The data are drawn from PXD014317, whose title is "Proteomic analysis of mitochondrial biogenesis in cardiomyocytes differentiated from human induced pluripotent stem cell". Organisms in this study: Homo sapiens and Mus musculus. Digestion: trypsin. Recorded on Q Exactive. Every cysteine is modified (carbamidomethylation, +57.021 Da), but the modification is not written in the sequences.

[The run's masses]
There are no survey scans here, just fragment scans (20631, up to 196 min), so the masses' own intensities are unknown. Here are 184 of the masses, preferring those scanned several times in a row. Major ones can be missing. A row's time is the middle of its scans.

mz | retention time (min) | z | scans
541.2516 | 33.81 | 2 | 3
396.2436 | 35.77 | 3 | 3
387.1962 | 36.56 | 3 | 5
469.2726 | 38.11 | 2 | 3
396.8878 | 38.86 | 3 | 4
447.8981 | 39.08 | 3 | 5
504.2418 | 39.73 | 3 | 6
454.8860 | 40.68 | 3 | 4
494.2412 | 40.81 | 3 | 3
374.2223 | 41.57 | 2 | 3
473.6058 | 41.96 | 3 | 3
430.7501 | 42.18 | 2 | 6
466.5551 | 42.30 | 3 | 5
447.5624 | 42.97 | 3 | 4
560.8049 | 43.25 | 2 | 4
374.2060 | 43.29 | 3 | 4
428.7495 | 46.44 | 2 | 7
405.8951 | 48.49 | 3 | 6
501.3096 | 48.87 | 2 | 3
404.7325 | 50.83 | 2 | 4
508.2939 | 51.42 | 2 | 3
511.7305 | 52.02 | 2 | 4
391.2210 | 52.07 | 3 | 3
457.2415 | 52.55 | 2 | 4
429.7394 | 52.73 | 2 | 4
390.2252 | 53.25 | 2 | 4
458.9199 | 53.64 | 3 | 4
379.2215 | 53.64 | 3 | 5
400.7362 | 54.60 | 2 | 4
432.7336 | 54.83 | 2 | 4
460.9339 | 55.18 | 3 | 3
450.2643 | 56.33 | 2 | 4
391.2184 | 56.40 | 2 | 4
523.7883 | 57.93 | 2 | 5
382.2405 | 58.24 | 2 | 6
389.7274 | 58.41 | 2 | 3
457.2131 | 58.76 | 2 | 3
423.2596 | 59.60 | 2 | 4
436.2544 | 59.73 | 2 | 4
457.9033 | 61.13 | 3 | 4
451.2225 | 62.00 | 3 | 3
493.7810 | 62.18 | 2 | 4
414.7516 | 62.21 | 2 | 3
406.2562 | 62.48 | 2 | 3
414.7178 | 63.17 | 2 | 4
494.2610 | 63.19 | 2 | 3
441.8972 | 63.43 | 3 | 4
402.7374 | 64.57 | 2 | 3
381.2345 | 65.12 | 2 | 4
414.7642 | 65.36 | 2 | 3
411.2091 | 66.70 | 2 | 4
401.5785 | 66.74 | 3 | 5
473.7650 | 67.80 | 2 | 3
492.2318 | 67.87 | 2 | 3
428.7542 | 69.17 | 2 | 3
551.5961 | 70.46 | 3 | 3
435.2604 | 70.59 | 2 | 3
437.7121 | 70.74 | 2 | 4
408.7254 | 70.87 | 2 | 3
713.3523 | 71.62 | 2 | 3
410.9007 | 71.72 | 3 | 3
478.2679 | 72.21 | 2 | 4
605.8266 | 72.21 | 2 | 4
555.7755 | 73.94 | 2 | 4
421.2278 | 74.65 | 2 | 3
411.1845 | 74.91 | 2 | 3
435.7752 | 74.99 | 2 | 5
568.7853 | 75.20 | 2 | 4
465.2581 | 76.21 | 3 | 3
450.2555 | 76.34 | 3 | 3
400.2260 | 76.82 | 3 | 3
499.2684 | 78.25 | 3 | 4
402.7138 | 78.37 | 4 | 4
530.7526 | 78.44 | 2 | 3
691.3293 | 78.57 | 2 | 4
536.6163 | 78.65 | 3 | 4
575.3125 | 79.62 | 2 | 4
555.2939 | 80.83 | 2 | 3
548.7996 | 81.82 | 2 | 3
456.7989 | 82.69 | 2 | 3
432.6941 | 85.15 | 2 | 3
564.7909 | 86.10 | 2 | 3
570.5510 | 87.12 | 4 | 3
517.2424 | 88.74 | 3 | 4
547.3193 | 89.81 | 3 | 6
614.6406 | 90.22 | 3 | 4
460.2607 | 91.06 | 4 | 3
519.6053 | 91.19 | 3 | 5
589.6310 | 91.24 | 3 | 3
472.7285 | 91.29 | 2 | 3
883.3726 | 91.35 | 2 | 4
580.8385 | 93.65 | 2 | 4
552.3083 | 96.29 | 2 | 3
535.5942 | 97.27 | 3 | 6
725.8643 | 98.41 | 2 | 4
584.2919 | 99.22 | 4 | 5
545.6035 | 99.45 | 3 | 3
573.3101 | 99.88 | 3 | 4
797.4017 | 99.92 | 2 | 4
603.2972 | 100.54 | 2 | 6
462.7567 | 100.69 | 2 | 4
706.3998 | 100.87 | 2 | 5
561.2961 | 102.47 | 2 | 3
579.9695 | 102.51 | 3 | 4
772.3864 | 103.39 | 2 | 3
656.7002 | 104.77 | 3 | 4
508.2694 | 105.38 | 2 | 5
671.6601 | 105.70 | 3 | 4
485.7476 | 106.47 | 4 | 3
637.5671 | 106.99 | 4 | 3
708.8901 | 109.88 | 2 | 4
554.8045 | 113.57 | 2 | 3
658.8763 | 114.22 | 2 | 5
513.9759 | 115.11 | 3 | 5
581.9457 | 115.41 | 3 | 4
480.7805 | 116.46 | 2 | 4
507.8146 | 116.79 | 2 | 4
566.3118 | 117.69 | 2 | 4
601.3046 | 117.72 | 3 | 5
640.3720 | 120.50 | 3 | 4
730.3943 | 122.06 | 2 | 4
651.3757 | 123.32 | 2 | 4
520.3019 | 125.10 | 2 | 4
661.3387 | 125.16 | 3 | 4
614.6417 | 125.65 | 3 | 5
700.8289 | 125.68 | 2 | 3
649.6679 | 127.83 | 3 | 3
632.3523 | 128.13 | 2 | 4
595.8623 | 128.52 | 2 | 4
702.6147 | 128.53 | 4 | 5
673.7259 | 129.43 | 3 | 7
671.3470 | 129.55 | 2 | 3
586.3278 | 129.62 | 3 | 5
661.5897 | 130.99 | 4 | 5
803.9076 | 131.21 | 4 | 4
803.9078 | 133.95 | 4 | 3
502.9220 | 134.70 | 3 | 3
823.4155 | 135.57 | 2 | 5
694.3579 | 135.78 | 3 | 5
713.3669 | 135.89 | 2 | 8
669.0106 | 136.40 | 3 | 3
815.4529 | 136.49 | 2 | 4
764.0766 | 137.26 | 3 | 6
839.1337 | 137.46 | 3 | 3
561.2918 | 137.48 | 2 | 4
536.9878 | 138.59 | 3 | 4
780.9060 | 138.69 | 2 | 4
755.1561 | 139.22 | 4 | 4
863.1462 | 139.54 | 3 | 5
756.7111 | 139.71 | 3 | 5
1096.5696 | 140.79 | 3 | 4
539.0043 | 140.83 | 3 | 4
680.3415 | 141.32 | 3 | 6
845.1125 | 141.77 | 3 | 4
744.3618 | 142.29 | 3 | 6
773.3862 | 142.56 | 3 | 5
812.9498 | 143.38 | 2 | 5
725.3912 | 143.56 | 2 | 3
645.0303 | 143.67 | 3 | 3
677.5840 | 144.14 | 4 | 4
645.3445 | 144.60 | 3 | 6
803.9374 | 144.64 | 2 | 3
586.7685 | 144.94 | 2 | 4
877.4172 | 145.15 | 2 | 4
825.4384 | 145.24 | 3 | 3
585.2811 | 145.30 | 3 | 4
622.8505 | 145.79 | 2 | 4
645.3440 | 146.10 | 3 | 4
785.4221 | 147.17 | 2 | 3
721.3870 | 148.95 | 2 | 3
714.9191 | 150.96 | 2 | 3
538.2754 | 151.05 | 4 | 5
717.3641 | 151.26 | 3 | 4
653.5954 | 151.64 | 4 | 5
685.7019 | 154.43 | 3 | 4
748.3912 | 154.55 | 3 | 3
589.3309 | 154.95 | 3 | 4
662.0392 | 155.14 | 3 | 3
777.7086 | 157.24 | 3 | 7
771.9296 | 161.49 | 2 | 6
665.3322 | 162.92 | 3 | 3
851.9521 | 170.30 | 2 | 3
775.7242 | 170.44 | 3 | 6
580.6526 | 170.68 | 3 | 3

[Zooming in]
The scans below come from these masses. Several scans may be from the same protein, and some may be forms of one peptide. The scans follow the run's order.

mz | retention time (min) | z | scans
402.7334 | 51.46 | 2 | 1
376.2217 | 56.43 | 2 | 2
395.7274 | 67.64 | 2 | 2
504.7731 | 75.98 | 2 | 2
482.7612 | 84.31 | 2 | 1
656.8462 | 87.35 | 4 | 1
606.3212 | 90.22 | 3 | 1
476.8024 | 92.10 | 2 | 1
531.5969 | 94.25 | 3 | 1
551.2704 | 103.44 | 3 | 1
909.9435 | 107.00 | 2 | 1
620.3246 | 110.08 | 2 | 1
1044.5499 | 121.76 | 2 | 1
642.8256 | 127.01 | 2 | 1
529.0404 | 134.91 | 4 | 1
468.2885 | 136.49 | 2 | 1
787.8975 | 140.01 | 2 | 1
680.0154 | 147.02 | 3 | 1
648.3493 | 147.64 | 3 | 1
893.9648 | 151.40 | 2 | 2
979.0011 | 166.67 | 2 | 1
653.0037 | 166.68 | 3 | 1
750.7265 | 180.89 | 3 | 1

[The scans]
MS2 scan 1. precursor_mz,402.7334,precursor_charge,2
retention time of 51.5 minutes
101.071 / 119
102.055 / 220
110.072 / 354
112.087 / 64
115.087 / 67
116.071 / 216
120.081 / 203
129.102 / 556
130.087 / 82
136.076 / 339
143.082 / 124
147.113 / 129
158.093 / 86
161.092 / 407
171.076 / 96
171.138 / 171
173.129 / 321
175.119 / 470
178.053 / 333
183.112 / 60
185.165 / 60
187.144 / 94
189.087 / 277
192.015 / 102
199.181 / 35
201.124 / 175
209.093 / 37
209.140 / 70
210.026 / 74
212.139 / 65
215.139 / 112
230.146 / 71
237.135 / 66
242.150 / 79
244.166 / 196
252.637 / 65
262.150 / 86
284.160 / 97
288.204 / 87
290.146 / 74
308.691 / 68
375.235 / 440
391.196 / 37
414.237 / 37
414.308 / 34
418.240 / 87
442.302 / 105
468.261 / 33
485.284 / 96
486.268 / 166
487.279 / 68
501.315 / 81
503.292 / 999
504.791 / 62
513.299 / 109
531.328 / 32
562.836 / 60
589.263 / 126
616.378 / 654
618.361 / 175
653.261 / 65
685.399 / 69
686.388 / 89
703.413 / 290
Annotation:
y1 +R	175.119
y2 +L	288.204
y3 +S	375.235
y4 +Q	503.292
y5 +I	616.378
y5^2	308.691
y6 +S	703.413
b2 +TS	189.087
y1-NH3	158.093
y4-H2O	485.284
y4-NH3	486.268
y6-H2O	685.399
y6-NH3	686.388
b2-H2O	171.076
b3-H2O	284.160
a2	161.092
SI-CO internal	173.129
SI-H2O internal	183.112
SI internal	201.124
IQ internal	242.150
Imm-Q	101.071
Imm-R-NH3	112.087
Suggested sequence: TSIQSLR
Chance of being right: 0.98

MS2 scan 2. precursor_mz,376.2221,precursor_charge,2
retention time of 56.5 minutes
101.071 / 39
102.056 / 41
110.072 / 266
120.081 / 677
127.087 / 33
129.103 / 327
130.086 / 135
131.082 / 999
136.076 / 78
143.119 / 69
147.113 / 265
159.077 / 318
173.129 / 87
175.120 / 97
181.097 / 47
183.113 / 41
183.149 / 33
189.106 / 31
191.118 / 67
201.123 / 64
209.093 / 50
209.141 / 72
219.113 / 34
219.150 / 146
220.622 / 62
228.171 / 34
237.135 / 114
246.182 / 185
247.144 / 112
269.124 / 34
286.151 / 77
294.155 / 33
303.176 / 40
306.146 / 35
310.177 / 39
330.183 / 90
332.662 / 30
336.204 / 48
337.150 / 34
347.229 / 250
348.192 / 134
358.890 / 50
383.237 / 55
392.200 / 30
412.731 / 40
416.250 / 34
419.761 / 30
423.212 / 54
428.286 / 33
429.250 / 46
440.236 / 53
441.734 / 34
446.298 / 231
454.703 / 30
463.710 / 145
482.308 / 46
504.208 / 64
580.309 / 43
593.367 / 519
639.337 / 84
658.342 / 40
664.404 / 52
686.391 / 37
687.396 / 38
Annotation:
y1 +K	147.113
y2 +V	246.182
y3 +T	347.229
y4 +V	446.298
y5 +F	593.367
y6 +A	664.404
b2 +SA	159.077
b3 +F	306.146
y1-H2O	129.103
y1-NH3	130.086
y2-H2O	228.171
y4-H2O	428.286
a2	131.082
VT-CO internal	173.129
VT-H2O internal	183.113
AF-CO internal	191.118
VT internal	201.123
AF internal	219.113
FV-CO internal	219.150
FV internal	247.144
FVT-H2O internal	330.183
FVT internal	348.192
Imm-F	120.081
Suggested sequence: SAFVTVK
Chance of being right: 0.99

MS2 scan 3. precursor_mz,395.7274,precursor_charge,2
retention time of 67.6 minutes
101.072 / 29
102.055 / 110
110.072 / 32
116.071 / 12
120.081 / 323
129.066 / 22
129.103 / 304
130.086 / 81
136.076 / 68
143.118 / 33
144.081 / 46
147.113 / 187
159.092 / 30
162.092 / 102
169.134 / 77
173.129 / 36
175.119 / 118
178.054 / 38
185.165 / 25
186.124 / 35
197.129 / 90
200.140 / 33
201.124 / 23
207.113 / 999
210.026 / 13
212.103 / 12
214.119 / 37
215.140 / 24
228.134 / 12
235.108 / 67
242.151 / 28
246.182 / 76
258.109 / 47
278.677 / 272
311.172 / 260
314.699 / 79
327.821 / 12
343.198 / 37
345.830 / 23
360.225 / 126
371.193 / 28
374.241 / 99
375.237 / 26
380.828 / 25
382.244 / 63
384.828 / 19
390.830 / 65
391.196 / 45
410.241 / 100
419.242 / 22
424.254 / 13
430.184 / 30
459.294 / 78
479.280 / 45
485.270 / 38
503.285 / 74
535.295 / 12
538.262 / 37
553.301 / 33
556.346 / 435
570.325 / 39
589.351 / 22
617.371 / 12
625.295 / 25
Annotation:
y1 +K	147.113
y2 +V	246.182
y3 +N	360.225
y4 +V	459.294
y5 +P	556.346
y5^2	278.677
b2 +SF	235.108
y1-H2O	129.103
y1-NH3	130.086
y3-NH3	343.198
a2	207.113
PV-CO internal	169.134
VN-CO internal	186.124
PV internal	197.129
VN internal	214.119
PVN internal	311.172
PVNV internal	410.241
Imm-F	120.081
Suggested sequence: SFPVNVK
Chance of being right: 0.98

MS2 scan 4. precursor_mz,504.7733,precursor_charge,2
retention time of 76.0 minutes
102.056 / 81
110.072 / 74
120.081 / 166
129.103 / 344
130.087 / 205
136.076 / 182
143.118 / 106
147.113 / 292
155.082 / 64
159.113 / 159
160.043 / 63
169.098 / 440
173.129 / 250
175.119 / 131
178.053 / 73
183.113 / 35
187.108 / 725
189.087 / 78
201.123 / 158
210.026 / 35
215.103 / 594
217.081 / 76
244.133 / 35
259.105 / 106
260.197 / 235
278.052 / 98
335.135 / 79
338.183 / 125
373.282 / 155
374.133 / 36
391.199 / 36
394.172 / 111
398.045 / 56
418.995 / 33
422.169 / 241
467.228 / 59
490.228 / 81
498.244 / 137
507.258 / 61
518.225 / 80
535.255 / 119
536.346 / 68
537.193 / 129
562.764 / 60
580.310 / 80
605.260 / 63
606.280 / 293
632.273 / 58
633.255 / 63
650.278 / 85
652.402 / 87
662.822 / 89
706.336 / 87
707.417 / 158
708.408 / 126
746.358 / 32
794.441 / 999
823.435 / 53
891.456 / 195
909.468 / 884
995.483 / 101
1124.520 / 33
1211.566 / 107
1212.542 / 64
Annotation:
y1 +K	147.113
y2 +L	260.197
y3 +I	373.282
y4 +Y	536.346
y7 +SGN	794.441
y8 +D	909.468
b2 +VD	215.103
y1-H2O	129.103
y1-NH3	130.087
y8-H2O	891.456
a2	187.108
SGN internal	259.105
GNY internal	335.135
DSGN internal	374.133
NYI internal	391.199
SGNY internal	422.169
Imm-Y	136.076
Suggested sequence: VDSGNYILK
Chance of being right: 0.99

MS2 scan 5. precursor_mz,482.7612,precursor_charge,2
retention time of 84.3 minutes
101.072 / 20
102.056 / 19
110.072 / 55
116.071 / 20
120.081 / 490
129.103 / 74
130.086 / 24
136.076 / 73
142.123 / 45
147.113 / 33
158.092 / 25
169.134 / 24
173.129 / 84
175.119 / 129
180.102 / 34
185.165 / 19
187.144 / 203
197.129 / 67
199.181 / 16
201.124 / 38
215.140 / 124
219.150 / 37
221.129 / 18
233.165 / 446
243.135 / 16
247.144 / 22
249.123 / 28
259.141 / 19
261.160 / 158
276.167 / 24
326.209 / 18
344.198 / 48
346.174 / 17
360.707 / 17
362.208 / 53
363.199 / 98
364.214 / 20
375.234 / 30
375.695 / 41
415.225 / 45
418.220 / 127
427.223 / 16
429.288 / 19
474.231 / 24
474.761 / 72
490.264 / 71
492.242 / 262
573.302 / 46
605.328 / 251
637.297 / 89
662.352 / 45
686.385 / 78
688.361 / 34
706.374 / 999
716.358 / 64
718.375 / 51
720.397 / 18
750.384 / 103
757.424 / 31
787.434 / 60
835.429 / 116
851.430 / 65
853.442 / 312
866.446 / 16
Annotation:
y1 +R	175.119
y2 +T	276.167
y3 +V	375.234
y4 +D	490.264
y5 +M[Oxidation]	637.297
y6 +L	750.384
y6^2	375.695
y7 +T	851.430
b2 +IT	215.140
y1-NH3	158.092
y2-NH3	259.141
y5-CH4SO	573.302
y6-CH4SO	686.385
y7-CH4SO	787.434
b2-H2O	197.129
a2	187.144
Suggested sequence: ITLM[Oxidation]DVTR
Chance of being right: 0.99

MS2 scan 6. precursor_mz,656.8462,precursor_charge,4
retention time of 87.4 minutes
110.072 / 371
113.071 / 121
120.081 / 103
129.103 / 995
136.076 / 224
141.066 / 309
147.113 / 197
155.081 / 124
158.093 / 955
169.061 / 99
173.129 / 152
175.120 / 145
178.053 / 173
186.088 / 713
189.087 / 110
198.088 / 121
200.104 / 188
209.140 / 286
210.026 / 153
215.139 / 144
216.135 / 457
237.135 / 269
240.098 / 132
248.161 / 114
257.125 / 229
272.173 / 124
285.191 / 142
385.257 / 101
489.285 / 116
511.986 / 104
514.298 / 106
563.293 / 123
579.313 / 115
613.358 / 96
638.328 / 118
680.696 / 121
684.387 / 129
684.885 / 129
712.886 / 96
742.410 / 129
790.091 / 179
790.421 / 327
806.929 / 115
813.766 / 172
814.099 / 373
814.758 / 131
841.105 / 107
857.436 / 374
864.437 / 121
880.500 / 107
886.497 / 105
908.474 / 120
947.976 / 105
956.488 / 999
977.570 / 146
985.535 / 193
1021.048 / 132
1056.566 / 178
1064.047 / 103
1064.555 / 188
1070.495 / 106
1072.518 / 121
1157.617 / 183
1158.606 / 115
Annotation:
y1 +R	175.120
y2 +P	272.173
y3 +L	385.257
y4 +E	514.298
y5 +V	613.358
y6 +E	742.410
y7 +D	857.436
y8 +K	985.535
y9 +A	1056.566
y10 +T	1157.617
y10^2	579.313
y12^2 +PI	684.387
y13^2 +G	712.886
y15^2 +ST	806.929
y16^2 +D	864.437
y18^2 +PS	956.488
y19^3 +K	680.696
y20^2 +S	1064.047
y23^3 +GAI	790.091
y24^3 +A	813.766
b2 +NA	186.088
b3 +A	257.125
y18-NH3^2	947.976
b2-NH3	169.061
b3-NH3	240.098
a2	158.093
GP internal	155.081
ST internal	189.087
AAG internal	200.104
IT internal	215.139
SK internal	216.135
y12^2 M+1	684.885
y23^3 M+1	790.421
y24^3 M+1	814.099
y20^2 M+1	1064.555
Suggested sequence: NAAGAISKPSDSTGPITAKDEVELPR
Chance of being right: 0.99

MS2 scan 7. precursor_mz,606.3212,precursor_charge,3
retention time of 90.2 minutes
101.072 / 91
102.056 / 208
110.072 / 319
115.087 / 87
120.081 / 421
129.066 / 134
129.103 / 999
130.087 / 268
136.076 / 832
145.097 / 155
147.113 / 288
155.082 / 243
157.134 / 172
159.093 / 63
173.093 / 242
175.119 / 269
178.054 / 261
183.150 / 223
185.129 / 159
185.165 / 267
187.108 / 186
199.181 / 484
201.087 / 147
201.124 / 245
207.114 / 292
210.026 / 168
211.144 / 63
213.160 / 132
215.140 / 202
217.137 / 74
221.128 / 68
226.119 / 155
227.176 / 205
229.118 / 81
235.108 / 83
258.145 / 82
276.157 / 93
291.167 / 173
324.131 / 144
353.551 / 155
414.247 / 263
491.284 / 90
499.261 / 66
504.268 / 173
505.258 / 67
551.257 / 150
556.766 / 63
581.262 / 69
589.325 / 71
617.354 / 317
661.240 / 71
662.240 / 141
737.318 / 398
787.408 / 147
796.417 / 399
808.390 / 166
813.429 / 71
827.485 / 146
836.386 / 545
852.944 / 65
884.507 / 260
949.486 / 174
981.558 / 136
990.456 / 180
Annotation:
y1 +K	147.113
y2 +E	276.157
y4 +VE	504.268
y5 +I	617.354
y7 +PI	827.485
y7^2	414.247
y8 +G	884.507
y9 +P	981.558
y9^2	491.284
b2 +AG	129.066
b6	551.257
b8 +AD	737.318
b9 +V	836.386
b11 +PG	990.456
y1-H2O	129.103
y1-NH3	130.087
y2-H2O	258.145
y11-H2O^2	589.325
a2	101.072
a9	808.390
GEH internal	324.131
Imm-E	102.056
Imm-H	110.072
Suggested sequence: AGVGEHADVPGPIIVEEK
Chance of being right: 0.99

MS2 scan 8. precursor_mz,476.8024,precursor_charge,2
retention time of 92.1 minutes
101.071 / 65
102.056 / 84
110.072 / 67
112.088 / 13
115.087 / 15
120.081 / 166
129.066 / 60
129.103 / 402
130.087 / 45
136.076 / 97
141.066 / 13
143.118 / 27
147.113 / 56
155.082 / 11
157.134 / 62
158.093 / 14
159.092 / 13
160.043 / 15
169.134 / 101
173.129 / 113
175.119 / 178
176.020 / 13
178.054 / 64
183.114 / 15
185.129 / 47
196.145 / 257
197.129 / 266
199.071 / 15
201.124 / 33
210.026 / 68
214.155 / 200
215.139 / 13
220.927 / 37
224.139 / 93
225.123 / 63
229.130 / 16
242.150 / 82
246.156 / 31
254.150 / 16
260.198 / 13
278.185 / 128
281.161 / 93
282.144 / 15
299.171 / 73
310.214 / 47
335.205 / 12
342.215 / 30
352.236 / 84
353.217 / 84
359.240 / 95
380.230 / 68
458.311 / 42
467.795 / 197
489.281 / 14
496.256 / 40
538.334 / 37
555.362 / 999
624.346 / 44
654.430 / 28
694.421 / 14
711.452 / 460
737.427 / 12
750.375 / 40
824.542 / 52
Annotation:
y1 +R	175.119
y2 +A	246.156
y3 +I	359.240
y4 +V	458.311
y5 +P	555.362
y5^2	278.185
y6 +V	654.430
y7 +G	711.452
y8 +L	824.542
b2 +QL	242.150
b3 +G	299.171
y1-NH3	158.093
y2-NH3	229.130
y3-NH3	342.215
y5-NH3	538.334
y7-NH3	694.421
b2-H2O	224.139
b2-NH3	225.123
b3-H2O	281.161
b3-NH3	282.144
b4-H2O	380.230
a1	101.071
a2	214.155
parent-H2O^2	467.795
IA-CO internal	157.134
VP-CO internal	169.134
IA internal	185.129
VP internal	197.129
GVP internal	254.150
PVI internal	310.214
GVPV internal	353.217
Imm-R-NH3	112.088
Suggested sequence: QLGVPVIAR
Chance of being right: 0.99

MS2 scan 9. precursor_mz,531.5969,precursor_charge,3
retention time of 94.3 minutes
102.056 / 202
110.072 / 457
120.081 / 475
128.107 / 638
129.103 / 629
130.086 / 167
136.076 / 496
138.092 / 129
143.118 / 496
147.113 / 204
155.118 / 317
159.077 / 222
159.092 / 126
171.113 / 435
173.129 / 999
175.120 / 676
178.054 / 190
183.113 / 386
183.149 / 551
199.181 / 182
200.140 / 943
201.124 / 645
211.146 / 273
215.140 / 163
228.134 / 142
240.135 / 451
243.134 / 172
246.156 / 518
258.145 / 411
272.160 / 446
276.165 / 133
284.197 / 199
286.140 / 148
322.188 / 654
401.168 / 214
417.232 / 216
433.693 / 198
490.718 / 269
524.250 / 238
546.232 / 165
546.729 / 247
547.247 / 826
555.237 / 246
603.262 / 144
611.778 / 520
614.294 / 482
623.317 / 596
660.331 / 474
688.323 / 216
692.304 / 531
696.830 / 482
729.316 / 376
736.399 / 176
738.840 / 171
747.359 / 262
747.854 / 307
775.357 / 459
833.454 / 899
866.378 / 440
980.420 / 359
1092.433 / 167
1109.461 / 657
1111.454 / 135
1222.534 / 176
Annotation:
y1 +R	175.120
y2 +F	322.188
y4 +YE	614.294
y5 +D	729.316
y6 +H	866.378
y6^2	433.693
y7 +N	980.420
y7^2	490.718
y8 +E	1109.461
y8^2	555.237
y9 +I	1222.534
y9^2	611.778
y11^2 +GL	696.830
y12^2 +T	747.359
b2 +VT	201.124
b3 +G	258.145
y8-NH3	1092.433
y8-H2O^2	546.232
y8-NH3^2	546.729
y9-NH3^2	603.262
y11-NH3^2	688.323
y12-NH3^2	738.840
b2-H2O	183.113
b3-H2O	240.135
a2	173.129
GL-CO internal	143.118
TG internal	159.077
GL internal	171.113
IE-CO internal	215.140
IE internal	243.134
TGL internal	272.160
GLI internal	284.197
Imm-E	102.056
Imm-H	110.072
Imm-F	120.081
Imm-Y	136.076
y12^2 M+1	747.854
Suggested sequence: VTGLIENHDYEFR
Chance of being right: 0.99

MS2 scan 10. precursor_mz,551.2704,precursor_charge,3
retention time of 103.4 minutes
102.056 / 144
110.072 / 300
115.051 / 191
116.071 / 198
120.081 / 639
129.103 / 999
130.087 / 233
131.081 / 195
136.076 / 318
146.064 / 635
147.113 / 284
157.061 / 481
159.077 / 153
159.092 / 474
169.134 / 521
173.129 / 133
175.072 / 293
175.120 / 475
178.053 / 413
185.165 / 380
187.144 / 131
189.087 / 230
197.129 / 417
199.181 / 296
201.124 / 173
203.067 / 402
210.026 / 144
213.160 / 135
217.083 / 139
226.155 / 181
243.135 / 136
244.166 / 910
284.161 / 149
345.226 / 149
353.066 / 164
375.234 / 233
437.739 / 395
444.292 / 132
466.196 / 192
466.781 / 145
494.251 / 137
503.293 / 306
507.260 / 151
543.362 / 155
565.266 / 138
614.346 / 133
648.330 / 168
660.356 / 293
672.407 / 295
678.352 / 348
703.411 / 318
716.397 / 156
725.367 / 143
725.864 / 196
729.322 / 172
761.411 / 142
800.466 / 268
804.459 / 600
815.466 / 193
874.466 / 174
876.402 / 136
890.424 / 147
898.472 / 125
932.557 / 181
Against scan 1, this peptide measures about 847.34 Da heavier. Recurring here: scan 1's y1, y3, y4 and y6.
Annotation:
y1 +R	175.120
y3 +SL	375.234
y4 +Q	503.293
y6 +SI	703.411
y7 +T	804.459
y8 +K	932.557
y8^2	466.781
y12^2	725.367
b2 +SD	203.067
b8-H2O^2	466.196
a2	175.072
Imm-W	159.092
y12^2 M+1	725.864
Suggested sequence: SDDTDWKTSIQSLR
Chance of being right: 0.99

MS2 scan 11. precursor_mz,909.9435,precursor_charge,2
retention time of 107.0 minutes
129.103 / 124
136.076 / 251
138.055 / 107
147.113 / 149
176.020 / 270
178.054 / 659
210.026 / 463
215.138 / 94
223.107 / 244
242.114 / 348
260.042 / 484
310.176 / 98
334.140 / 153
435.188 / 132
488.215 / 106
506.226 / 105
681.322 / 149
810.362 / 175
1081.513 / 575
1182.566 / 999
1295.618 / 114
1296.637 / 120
Annotation:
y1 +K	147.113
y2 +Y	310.176
y5 +NQE	681.322
y6 +E	810.362
y9 +GLT	1081.513
y10 +T	1182.566
y1-H2O	129.103
b3-H2O	242.114
b5-H2O	506.226
TI internal	215.138
Imm-Y	136.076
Suggested sequence: ATSYTITGLTENQEYK
Chance of being right: 0.90

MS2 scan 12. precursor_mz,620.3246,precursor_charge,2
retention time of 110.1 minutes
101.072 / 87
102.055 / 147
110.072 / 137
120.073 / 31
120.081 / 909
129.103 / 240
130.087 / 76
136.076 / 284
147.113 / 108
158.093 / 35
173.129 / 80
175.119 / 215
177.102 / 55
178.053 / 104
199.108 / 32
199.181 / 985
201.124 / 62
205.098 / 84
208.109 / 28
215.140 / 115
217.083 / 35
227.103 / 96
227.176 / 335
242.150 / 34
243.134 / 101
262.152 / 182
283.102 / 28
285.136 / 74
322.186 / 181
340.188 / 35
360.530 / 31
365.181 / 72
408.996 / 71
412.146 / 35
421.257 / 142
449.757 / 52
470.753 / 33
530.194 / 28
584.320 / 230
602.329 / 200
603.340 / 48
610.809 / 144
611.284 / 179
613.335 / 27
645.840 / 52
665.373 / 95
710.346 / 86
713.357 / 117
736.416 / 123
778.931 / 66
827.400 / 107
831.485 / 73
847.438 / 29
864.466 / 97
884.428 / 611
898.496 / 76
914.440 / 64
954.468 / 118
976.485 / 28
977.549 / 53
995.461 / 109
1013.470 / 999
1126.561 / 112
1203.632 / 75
Annotation:
y1 +R	175.119
y2 +F	322.186
y3 +V	421.257
y4 +Y	584.320
y5 +E	713.357
y6 +N	827.400
y7 +G	884.428
y8 +E	1013.470
y9 +L	1126.561
b2 +LL	227.176
y1-NH3	158.093
y8-H2O	995.461
a2	199.181
LE-CO internal	215.140
LE internal	243.134
Imm-E	102.055
Imm-F	120.081
Imm-Y	136.076
Suggested sequence: LLEGNEYVFR
Chance of being right: 0.99

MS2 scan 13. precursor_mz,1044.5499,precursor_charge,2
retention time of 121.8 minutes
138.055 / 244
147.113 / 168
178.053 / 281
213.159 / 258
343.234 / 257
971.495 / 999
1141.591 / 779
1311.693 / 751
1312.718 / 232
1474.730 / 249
Annotation:
y1 +K	147.113
y3 +PV	343.234
y9	971.495
y11 +GL	1141.591
y13 +GI	1311.693
b2 +VL	213.159
Suggested sequence: VLASNEYGIGLPAETTEPVK
Chance of being right: 0.90

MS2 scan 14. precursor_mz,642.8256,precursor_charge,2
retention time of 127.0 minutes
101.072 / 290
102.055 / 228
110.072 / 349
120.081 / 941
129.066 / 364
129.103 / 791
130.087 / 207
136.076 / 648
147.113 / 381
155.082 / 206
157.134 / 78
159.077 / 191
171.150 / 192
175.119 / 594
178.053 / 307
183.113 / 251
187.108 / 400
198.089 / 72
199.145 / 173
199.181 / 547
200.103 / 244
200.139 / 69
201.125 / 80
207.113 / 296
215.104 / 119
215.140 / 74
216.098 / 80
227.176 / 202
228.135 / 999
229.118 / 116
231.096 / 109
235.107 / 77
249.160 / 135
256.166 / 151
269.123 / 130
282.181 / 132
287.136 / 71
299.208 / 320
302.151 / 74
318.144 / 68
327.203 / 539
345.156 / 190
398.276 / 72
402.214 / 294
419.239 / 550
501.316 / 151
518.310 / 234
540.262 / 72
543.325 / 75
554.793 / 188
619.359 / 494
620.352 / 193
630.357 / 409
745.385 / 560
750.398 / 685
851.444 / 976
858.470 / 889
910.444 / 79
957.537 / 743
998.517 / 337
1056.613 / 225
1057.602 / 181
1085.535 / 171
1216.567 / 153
Annotation:
y1 +R	175.119
y3 +PF	419.239
y4 +V	518.310
y5 +T	619.359
y6 +M	750.398
y7 +T	851.444
y8 +F	998.517
b2 +AG	129.066
b3 +A	200.103
b4 +S	287.136
y3-NH3	402.214
b4-H2O	269.123
a2	101.072
GAS-H2O internal	198.089
GAS internal	216.098
Imm-F	120.081
Suggested sequence: AGASFTMTVPFR
Chance of being right: 0.99

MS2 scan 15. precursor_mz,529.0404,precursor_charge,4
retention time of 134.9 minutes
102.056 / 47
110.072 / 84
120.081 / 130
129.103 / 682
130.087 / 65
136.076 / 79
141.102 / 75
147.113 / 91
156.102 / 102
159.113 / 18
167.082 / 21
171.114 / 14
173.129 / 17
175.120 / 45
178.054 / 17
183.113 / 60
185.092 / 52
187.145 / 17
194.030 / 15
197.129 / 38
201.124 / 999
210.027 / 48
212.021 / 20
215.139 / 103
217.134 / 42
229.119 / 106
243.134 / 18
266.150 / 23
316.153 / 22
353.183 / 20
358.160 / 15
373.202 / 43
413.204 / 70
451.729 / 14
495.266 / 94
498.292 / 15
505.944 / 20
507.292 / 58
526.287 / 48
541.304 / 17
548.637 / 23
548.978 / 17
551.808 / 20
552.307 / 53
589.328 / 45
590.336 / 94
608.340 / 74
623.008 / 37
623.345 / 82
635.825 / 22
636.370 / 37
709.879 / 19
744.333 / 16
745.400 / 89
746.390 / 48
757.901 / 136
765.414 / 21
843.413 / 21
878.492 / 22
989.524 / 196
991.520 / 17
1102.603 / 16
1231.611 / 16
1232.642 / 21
Annotation:
y1 +K	147.113
y4 +FNV	507.292
y5 +T	608.340
y6 +H	745.400
y6^2	373.202
y8 +PF	989.524
y8^2	495.266
y9 +L	1102.603
y9^2	551.808
y13^2	757.901
y15^2 +IK	878.492
b2 +DI	229.119
b3 +E	358.160
y1-H2O	129.103
y1-NH3	130.087
y5-H2O	590.336
b7-H2O	765.414
a2	201.124
PS-H2O internal	167.082
PS internal	185.092
IE-CO internal	215.139
IE internal	243.134
SVE internal	316.153
PSVE internal	413.204
PSVEL internal	526.287
Imm-E	102.056
Imm-H	110.072
Imm-F	120.081
Suggested sequence: DIEIKPSVELPFHTFNVK
Chance of being right: 0.99

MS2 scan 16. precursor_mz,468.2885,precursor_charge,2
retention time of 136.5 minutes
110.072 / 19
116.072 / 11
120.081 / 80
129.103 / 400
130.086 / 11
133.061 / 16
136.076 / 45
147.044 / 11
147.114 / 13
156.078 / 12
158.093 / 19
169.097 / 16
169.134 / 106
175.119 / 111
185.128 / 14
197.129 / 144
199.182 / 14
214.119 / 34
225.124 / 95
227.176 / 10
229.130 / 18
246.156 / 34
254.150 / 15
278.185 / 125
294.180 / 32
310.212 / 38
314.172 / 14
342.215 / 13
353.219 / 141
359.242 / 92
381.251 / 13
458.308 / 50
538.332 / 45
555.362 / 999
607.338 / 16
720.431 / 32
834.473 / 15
Against scan 8, this peptide measures about 17.03 Da lighter. Shared peaks include that scan's y1, y2, y3, y4, y5 and y5^2. Shifted by that mass: scan 8's b2 to 225.124.
Annotation:
y1 +R	175.119
y2 +A	246.156
y3 +I	359.242
y4 +V	458.308
y5 +P	555.362
y5^2	278.185
b2 +[Gln->pyro-Glu]-QL	225.124
y1-NH3	158.093
y2-NH3	229.130
y3-NH3	342.215
y5-NH3	538.332
a2	197.129
a3	254.150
IA internal	185.128
PVI internal	310.212
GVPV internal	353.219
PVIA internal	381.251
Suggested sequence: [Gln->pyro-Glu]-QLGVPVIAR
Chance of being right: 0.99

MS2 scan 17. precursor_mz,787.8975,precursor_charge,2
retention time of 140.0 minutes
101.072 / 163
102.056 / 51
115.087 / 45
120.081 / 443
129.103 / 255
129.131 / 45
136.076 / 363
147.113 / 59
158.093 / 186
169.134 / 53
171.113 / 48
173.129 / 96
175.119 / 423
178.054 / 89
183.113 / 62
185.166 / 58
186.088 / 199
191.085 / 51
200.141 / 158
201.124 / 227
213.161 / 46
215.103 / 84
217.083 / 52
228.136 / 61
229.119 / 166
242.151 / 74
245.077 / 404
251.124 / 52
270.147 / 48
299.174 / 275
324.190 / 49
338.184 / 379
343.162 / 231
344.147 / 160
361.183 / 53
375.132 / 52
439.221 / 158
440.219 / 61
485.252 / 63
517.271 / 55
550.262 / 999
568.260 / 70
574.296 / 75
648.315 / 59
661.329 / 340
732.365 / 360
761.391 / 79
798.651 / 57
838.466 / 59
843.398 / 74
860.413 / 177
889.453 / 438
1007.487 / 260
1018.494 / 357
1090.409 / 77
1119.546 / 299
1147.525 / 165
Annotation:
y1 +R	175.119
y3 +YF	485.252
y4 +Y	648.315
y5 +I	761.391
y7 +GA	889.453
y8 +E	1018.494
y9 +T	1119.546
b2 +VE	229.119
b3 +N	343.162
y1-NH3	158.093
b4-NH3	439.221
a2	201.124
GAI internal	242.151
IYY internal	440.219
Imm-E	102.056
Imm-F	120.081
Imm-Y	136.076
Suggested sequence: VENLTEGAIYYFR
Chance of being right: 0.99

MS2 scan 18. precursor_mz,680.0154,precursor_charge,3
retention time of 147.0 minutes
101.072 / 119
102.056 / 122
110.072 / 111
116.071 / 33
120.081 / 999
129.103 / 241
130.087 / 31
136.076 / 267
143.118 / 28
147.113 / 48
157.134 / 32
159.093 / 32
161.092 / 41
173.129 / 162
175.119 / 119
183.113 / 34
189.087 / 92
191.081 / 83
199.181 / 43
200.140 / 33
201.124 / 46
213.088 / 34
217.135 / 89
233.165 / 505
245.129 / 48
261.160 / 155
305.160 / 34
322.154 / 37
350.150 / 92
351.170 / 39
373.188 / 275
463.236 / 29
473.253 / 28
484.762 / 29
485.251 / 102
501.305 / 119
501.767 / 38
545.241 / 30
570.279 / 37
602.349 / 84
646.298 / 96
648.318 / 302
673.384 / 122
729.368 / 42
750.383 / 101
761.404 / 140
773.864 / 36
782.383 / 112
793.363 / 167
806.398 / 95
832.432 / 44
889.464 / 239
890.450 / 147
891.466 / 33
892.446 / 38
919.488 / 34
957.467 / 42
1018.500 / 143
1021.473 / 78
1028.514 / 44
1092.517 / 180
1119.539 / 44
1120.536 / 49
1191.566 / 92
Against scan 17, this peptide measures about 463.24 Da heavier. Shared peaks include scan 17's y1, y3, y4, y5, y7, y8 and y9. Shifted by that mass: that scan's b3 to 806.398 (b7 here).
Annotation:
y1 +R	175.119
y3 +YF	485.251
y4 +Y	648.318
y5 +I	761.404
y6 +A	832.432
y7 +G	889.464
y8 +E	1018.500
y9 +T	1119.539
b2 +TS	189.087
b7	806.398
b8 +L	919.488
y2-NH3	305.160
y12-H2O^2	729.368
b9-H2O^2	501.767
a2	161.092
Imm-E	102.056
Imm-F	120.081
Imm-Y	136.076
y9 M+1	1120.536
Suggested sequence: TSFKVENLTEGAIYYFR
Chance of being right: 0.99

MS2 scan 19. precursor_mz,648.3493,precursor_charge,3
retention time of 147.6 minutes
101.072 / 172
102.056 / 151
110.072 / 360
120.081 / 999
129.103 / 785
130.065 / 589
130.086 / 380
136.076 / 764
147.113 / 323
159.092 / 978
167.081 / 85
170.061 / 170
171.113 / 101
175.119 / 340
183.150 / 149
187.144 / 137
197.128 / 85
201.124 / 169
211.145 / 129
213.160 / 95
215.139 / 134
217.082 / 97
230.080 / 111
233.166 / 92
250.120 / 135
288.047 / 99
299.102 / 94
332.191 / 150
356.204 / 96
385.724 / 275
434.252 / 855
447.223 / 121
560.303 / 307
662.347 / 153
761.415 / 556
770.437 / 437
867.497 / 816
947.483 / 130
Annotation:
y1 +K	147.113
y4 +GGA	332.191
y5 +D	447.223
y6 +I	560.303
y8 +PI	770.437
y8^2	385.724
y9 +P	867.497
y9^2	434.252
b6	662.347
b7 +V	761.415
b8 +W	947.483
y1-H2O	129.103
y1-NH3	130.086
y2-NH3	201.124
PI-CO internal	183.150
PI internal	211.145
LV internal	213.160
Imm-E	102.056
Imm-F	120.081
Imm-W	159.092
Suggested sequence: KDSAFLVWEPPIIDGGAK
Chance of being right: 0.99

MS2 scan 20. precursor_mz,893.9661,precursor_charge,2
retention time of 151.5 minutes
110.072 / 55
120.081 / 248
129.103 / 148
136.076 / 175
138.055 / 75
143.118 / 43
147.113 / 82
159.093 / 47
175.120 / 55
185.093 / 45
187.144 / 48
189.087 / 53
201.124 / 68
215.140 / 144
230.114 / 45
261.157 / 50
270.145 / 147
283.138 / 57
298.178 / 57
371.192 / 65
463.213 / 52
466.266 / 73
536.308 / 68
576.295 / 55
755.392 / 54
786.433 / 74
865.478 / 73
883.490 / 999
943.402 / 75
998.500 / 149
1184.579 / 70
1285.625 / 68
Annotation:
y1 +K	147.113
y5	463.213
y6 +L	576.295
y8 +PL	786.433
y9 +P	883.490
y10 +D	998.500
y11 +W	1184.579
y12 +T	1285.625
b2 +TS	189.087
y1-H2O	129.103
y9-H2O	865.478
b3-H2O	270.145
b4-H2O	371.192
TL-CO internal	187.144
VT internal	201.124
TL internal	215.140
PPLLD internal	536.308
Imm-W	159.093
Suggested sequence: TSVTLTWDPPLLDGGSK
Chance of being right: 0.99

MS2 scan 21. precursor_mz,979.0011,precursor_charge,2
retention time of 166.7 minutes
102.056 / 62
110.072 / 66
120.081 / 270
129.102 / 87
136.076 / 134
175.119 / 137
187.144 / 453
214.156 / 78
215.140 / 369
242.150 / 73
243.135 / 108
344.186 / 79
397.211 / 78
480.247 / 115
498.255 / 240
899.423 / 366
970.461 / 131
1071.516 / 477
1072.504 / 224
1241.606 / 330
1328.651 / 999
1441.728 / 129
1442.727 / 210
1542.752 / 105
Annotation:
y1 +R	175.119
y7	899.423
y8 +A	970.461
y9 +T	1071.516
y11 +GL	1241.606
y12 +S	1328.651
y13 +I	1441.728
y14 +T	1542.752
b2 +TL	215.140
b3 +E	344.186
b4-H2O	397.211
b5-H2O	498.255
a2	187.144
LE internal	243.135
Imm-E	102.056
Imm-F	120.081
Imm-Y	136.076
y13 M+1	1442.727
Suggested sequence: TLEATISGLTAGEEYVFR
Chance of being right: 0.99

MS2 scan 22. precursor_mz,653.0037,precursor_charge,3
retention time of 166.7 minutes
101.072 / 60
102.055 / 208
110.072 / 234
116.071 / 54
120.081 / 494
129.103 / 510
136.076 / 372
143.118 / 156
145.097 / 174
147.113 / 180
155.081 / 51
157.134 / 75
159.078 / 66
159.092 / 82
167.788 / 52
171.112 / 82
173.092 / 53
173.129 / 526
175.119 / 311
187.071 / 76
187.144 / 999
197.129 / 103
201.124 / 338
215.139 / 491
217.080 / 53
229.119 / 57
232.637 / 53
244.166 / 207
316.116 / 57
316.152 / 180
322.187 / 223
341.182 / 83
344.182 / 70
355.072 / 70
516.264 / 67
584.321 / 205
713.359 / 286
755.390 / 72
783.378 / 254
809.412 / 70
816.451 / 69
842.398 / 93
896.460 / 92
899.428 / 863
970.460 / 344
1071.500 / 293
Same neutral mass as scan 21, at another charge and at about the same time. The peaks in common include scan 21's b2, b3, y1, y7, y8 and y9.
Annotation:
y1 +R	175.119
y2 +F	322.187
y4 +YV	584.321
y5 +E	713.359
y6 +E	842.398
y7 +G	899.428
y8 +A	970.460
y9 +T	1071.500
b2 +TL	215.139
b3 +E	344.182
b5 +AT	516.264
b2-H2O	197.129
b8-H2O	755.390
a2	187.144
GL-CO internal	143.118
AT-CO internal	145.097
AT-H2O internal	155.081
GE-CO internal	159.078
GL internal	171.112
AT internal	173.092
IS-CO internal	173.129
GE internal	187.071
IS internal	201.124
GEE internal	316.116
Imm-E	102.055
Imm-F	120.081
Imm-Y	136.076
Suggested sequence: TLEATISGLTAGEEYVFR
Chance of being right: 0.99

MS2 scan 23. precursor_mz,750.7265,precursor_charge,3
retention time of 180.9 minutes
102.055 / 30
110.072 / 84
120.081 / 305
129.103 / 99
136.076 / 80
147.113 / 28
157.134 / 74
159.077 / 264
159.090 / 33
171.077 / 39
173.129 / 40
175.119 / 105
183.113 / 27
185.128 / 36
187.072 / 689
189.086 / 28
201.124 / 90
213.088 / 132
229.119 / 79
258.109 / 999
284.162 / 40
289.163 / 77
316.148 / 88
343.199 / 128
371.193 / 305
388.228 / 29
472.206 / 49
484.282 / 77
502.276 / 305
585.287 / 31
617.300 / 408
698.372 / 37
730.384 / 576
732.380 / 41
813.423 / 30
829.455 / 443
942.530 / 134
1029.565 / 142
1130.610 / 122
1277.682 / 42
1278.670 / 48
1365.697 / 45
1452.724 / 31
Annotation:
y1 +R	175.119
y2 +N	289.163
y3 +V	388.228
y4 +N	502.276
y5 +D	617.300
y6 +L	730.384
y7 +V	829.455
y8 +L	942.530
y9 +S	1029.565
y10 +T	1130.610
y11 +F	1277.682
b2 +DA	187.072
b3 +A	258.109
b4 +I	371.193
b5 +I	484.282
b7 +DV	698.372
a2	159.077
a4	343.199
AI-CO internal	157.134
TS-H2O internal	171.077
VT-CO internal	173.129
VT-H2O internal	183.113
AI internal	185.128
TS internal	189.086
VT internal	201.124
ID internal	229.119
DVT internal	316.148
Imm-F	120.081
Suggested sequence: DAAIIDVTSSFTSLVLDNVNR
Chance of being right: 0.99

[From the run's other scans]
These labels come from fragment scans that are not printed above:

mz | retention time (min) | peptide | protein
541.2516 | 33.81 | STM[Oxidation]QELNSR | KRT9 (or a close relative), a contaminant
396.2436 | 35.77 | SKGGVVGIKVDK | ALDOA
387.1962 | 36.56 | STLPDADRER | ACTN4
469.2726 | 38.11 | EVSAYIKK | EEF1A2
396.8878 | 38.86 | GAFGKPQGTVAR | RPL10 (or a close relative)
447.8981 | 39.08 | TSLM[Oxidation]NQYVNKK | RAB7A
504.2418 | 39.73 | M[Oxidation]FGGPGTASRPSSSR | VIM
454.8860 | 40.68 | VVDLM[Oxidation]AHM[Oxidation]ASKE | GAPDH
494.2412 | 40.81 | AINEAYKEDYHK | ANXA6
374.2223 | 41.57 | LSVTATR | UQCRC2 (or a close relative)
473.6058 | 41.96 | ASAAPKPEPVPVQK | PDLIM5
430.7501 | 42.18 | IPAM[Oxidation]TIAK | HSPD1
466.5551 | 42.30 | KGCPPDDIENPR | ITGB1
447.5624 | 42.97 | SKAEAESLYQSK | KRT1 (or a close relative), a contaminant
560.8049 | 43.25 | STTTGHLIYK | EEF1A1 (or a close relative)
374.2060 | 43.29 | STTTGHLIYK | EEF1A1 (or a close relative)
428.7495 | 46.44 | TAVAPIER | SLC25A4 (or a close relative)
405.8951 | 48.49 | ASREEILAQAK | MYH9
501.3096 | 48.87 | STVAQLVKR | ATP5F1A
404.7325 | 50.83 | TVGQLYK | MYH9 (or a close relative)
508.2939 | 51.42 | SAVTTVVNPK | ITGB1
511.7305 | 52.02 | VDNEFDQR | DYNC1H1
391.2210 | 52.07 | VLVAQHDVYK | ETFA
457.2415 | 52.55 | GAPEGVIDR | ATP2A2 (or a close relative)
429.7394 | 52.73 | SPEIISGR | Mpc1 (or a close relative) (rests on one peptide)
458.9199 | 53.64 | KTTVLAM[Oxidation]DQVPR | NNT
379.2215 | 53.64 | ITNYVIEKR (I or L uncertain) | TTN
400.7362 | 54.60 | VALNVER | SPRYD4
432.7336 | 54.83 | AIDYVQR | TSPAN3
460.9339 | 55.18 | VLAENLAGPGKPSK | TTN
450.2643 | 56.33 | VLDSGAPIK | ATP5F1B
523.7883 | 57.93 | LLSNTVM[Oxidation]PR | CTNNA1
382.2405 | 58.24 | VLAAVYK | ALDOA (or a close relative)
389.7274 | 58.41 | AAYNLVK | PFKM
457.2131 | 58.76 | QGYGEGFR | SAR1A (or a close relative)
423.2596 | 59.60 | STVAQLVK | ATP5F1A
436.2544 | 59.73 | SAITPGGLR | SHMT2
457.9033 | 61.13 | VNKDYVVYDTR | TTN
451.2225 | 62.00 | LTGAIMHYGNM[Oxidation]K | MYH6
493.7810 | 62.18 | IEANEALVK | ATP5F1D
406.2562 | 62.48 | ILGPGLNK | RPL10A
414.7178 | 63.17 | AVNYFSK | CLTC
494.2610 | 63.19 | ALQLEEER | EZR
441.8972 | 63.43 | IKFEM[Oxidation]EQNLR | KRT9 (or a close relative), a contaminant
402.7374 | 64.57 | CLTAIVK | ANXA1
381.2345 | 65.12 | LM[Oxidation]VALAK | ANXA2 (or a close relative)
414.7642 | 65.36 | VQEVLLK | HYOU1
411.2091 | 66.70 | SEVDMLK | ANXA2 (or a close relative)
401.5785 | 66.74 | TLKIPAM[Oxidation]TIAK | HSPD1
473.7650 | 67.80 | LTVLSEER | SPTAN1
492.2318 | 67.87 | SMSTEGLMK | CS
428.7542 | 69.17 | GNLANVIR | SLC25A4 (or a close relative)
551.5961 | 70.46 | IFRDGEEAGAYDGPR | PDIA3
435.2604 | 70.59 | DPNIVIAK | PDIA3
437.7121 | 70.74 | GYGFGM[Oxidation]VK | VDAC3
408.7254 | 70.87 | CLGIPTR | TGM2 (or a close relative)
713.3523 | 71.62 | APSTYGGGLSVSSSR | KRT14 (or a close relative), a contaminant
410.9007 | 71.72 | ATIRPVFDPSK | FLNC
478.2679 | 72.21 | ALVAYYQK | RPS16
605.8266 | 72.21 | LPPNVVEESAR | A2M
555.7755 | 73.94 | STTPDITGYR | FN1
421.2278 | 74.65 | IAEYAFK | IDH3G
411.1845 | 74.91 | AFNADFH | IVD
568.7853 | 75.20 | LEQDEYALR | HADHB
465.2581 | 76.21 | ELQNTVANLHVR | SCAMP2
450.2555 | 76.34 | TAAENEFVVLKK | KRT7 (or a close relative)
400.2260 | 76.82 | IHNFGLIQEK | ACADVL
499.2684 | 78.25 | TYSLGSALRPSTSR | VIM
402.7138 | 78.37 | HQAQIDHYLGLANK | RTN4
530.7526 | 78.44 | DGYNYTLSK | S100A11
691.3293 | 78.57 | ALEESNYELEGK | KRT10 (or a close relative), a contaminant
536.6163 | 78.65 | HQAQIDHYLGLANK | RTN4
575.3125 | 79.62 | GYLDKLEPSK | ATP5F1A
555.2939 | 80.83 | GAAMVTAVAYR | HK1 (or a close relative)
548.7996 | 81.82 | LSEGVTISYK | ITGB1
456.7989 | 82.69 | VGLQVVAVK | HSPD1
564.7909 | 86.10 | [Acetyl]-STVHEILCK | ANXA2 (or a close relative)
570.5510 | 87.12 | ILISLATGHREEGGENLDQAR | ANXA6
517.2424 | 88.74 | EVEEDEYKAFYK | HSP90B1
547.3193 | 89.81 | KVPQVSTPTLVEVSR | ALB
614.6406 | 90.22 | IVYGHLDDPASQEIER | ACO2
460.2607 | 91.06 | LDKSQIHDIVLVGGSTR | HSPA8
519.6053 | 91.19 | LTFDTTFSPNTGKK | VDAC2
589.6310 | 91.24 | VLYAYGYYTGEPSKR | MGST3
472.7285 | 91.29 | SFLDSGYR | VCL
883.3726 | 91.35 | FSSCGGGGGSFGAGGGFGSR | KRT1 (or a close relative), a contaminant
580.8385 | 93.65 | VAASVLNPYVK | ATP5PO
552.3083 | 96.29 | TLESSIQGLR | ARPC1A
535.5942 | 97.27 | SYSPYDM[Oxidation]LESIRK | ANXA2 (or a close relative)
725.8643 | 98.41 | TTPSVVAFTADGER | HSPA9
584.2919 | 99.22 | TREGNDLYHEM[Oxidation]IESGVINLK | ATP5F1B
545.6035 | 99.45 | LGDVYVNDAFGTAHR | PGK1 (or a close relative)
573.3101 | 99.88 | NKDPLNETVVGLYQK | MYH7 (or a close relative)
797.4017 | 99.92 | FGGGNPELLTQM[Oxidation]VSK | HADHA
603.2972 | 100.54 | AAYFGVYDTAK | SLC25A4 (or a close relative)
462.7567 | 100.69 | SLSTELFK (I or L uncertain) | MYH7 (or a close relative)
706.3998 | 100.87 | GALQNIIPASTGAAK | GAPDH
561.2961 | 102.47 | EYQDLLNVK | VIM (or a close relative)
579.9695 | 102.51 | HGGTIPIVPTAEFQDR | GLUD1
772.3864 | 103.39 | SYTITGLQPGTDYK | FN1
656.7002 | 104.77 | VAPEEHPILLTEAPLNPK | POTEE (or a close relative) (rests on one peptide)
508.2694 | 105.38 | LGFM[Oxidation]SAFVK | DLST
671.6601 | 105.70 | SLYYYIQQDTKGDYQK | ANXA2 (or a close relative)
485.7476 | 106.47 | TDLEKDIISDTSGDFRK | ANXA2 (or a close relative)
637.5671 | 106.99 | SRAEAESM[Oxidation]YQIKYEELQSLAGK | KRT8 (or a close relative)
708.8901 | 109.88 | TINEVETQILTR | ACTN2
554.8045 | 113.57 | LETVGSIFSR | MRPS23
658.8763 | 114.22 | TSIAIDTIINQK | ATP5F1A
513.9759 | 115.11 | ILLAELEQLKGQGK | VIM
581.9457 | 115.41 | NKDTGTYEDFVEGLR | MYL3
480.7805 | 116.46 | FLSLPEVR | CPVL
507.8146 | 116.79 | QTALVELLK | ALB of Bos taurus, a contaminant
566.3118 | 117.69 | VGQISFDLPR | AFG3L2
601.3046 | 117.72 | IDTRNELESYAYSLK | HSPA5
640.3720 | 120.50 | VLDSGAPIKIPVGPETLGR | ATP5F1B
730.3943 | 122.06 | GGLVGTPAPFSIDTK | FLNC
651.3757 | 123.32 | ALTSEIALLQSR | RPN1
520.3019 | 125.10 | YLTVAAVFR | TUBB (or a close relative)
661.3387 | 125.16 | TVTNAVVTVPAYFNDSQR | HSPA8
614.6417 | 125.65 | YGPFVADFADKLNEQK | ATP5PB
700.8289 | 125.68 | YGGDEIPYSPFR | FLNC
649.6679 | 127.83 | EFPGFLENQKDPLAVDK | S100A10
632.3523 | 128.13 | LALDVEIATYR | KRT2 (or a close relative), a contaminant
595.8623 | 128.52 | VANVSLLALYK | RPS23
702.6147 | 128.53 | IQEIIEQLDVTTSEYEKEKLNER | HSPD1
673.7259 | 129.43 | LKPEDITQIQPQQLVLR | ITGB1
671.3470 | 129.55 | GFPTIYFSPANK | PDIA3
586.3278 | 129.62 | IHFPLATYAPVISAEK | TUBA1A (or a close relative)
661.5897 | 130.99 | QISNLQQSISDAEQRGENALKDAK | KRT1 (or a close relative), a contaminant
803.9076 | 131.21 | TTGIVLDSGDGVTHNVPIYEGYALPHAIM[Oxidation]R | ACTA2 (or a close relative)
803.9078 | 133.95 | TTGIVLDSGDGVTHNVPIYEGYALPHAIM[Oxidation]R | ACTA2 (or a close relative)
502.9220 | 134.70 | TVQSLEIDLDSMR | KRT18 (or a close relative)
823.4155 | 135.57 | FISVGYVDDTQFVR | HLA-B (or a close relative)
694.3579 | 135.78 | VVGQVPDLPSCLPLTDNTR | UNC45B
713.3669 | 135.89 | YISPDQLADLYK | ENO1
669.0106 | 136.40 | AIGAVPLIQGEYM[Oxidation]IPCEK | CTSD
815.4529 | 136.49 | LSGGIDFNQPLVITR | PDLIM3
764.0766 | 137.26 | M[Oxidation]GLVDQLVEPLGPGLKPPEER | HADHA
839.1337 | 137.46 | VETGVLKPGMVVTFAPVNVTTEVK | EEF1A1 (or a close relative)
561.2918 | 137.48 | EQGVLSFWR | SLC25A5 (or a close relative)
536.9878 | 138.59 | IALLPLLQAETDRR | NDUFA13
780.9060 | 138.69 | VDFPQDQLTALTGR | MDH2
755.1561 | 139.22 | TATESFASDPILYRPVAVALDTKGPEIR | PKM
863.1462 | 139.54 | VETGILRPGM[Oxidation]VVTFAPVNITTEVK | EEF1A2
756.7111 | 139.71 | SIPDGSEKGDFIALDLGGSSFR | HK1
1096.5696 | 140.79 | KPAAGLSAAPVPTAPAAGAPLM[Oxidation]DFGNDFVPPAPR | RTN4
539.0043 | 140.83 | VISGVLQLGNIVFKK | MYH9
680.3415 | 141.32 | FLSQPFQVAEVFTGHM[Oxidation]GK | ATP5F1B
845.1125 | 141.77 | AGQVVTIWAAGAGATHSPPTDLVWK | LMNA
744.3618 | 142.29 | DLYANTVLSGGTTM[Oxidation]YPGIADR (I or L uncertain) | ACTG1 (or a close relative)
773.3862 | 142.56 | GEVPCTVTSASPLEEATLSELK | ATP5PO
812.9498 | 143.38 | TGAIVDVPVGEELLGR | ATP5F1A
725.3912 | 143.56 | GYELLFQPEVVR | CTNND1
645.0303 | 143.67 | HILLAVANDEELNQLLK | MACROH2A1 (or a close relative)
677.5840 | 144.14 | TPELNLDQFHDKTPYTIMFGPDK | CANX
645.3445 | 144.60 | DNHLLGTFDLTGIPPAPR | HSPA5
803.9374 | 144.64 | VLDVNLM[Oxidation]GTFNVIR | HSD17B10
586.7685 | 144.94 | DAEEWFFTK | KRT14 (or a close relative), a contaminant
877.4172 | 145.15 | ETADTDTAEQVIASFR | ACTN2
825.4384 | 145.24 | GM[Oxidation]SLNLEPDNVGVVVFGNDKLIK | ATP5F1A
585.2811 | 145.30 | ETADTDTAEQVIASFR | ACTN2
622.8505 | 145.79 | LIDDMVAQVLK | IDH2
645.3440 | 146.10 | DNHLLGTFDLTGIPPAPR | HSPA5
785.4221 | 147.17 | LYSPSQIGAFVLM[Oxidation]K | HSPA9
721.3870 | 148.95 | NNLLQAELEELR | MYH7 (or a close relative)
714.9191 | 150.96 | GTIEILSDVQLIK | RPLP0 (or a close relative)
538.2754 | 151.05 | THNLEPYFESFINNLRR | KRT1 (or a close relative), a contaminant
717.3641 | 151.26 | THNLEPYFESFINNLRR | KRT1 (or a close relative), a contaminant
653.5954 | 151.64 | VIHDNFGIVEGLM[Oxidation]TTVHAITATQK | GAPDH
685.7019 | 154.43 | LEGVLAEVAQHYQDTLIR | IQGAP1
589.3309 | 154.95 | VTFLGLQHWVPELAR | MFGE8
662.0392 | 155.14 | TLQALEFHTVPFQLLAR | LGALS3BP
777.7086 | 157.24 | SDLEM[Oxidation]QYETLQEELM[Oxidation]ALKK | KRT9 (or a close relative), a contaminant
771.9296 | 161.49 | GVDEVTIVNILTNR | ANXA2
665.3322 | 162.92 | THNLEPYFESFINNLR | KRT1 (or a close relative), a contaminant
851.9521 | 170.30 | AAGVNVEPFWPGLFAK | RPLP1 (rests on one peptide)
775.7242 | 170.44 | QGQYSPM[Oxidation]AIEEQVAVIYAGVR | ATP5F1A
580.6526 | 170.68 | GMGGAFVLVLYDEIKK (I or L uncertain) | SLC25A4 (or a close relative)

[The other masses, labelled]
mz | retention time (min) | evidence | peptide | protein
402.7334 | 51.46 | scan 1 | TSIQSLR | TTN (or a close relative)
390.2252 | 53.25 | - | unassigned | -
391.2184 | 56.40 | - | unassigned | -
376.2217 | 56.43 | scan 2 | SAFVTVK | TTN
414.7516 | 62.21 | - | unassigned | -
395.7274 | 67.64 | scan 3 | SFPVNVK | TTN
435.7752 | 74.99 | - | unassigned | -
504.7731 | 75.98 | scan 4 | VDSGNYILK | TTN
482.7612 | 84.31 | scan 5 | ITLM[Oxidation]DVTR | TTN
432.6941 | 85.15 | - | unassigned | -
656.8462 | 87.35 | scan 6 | NAAGAISKPSDSTGPITAKDEVELPR | TTN
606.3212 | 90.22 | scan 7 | AGVGEHADVPGPIIVEEK | TTN
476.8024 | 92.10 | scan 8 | QLGVPVIAR | TTN
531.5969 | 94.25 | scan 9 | VTGLIENHDYEFR | TTN
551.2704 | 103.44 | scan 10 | SDDTDWKTSIQSLR | TTN
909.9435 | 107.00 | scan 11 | ATSYTITGLTENQEYK | TTN
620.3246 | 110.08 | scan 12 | LLEGNEYVFR | TTN
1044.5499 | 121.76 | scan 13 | VLASNEYGIGLPAETTEPVK | TTN
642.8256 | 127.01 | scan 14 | AGASFTMTVPFR | TTN
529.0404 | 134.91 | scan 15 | DIEIKPSVELPFHTFNVK | TTN
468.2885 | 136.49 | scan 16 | [Gln->pyro-Glu]-QLGVPVIAR | TTN
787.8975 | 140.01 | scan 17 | VENLTEGAIYYFR | TTN
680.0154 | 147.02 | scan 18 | TSFKVENLTEGAIYYFR | TTN
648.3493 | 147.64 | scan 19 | KDSAFLVWEPPIIDGGAK | TTN
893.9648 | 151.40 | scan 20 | TSVTLTWDPPLLDGGSK | TTN
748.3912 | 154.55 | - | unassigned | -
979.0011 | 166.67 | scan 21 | TLEATISGLTAGEEYVFR | TTN
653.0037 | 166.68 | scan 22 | TLEATISGLTAGEEYVFR | TTN
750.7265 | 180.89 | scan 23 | DAAIIDVTSSFTSLVLDNVNR | TTN

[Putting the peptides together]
- Scans 1, 2, 3, 4, 5, 6, 7, 8, 9, 10, 11, 12, 13, 14, 15, 16, 17, 18, 19, 20, 21, 22 and 23: 21 peptides of Titin (TTN, Q8WZ42). These scans cover residues 22740-22755, 22893-22909, 22982-22989, 23536-23544, 23725-23737, 23846-23863, 23912-23932, 24526-24551, 24635-24641, 24710-24719, 25032-25038, 25056-25073, 25099-25115, 26199-26218, 26277-26294, 26308-26334, 27052-27065 and 27127-27138 of its 34350 residues. 1 of the peptides could also come from a close relative.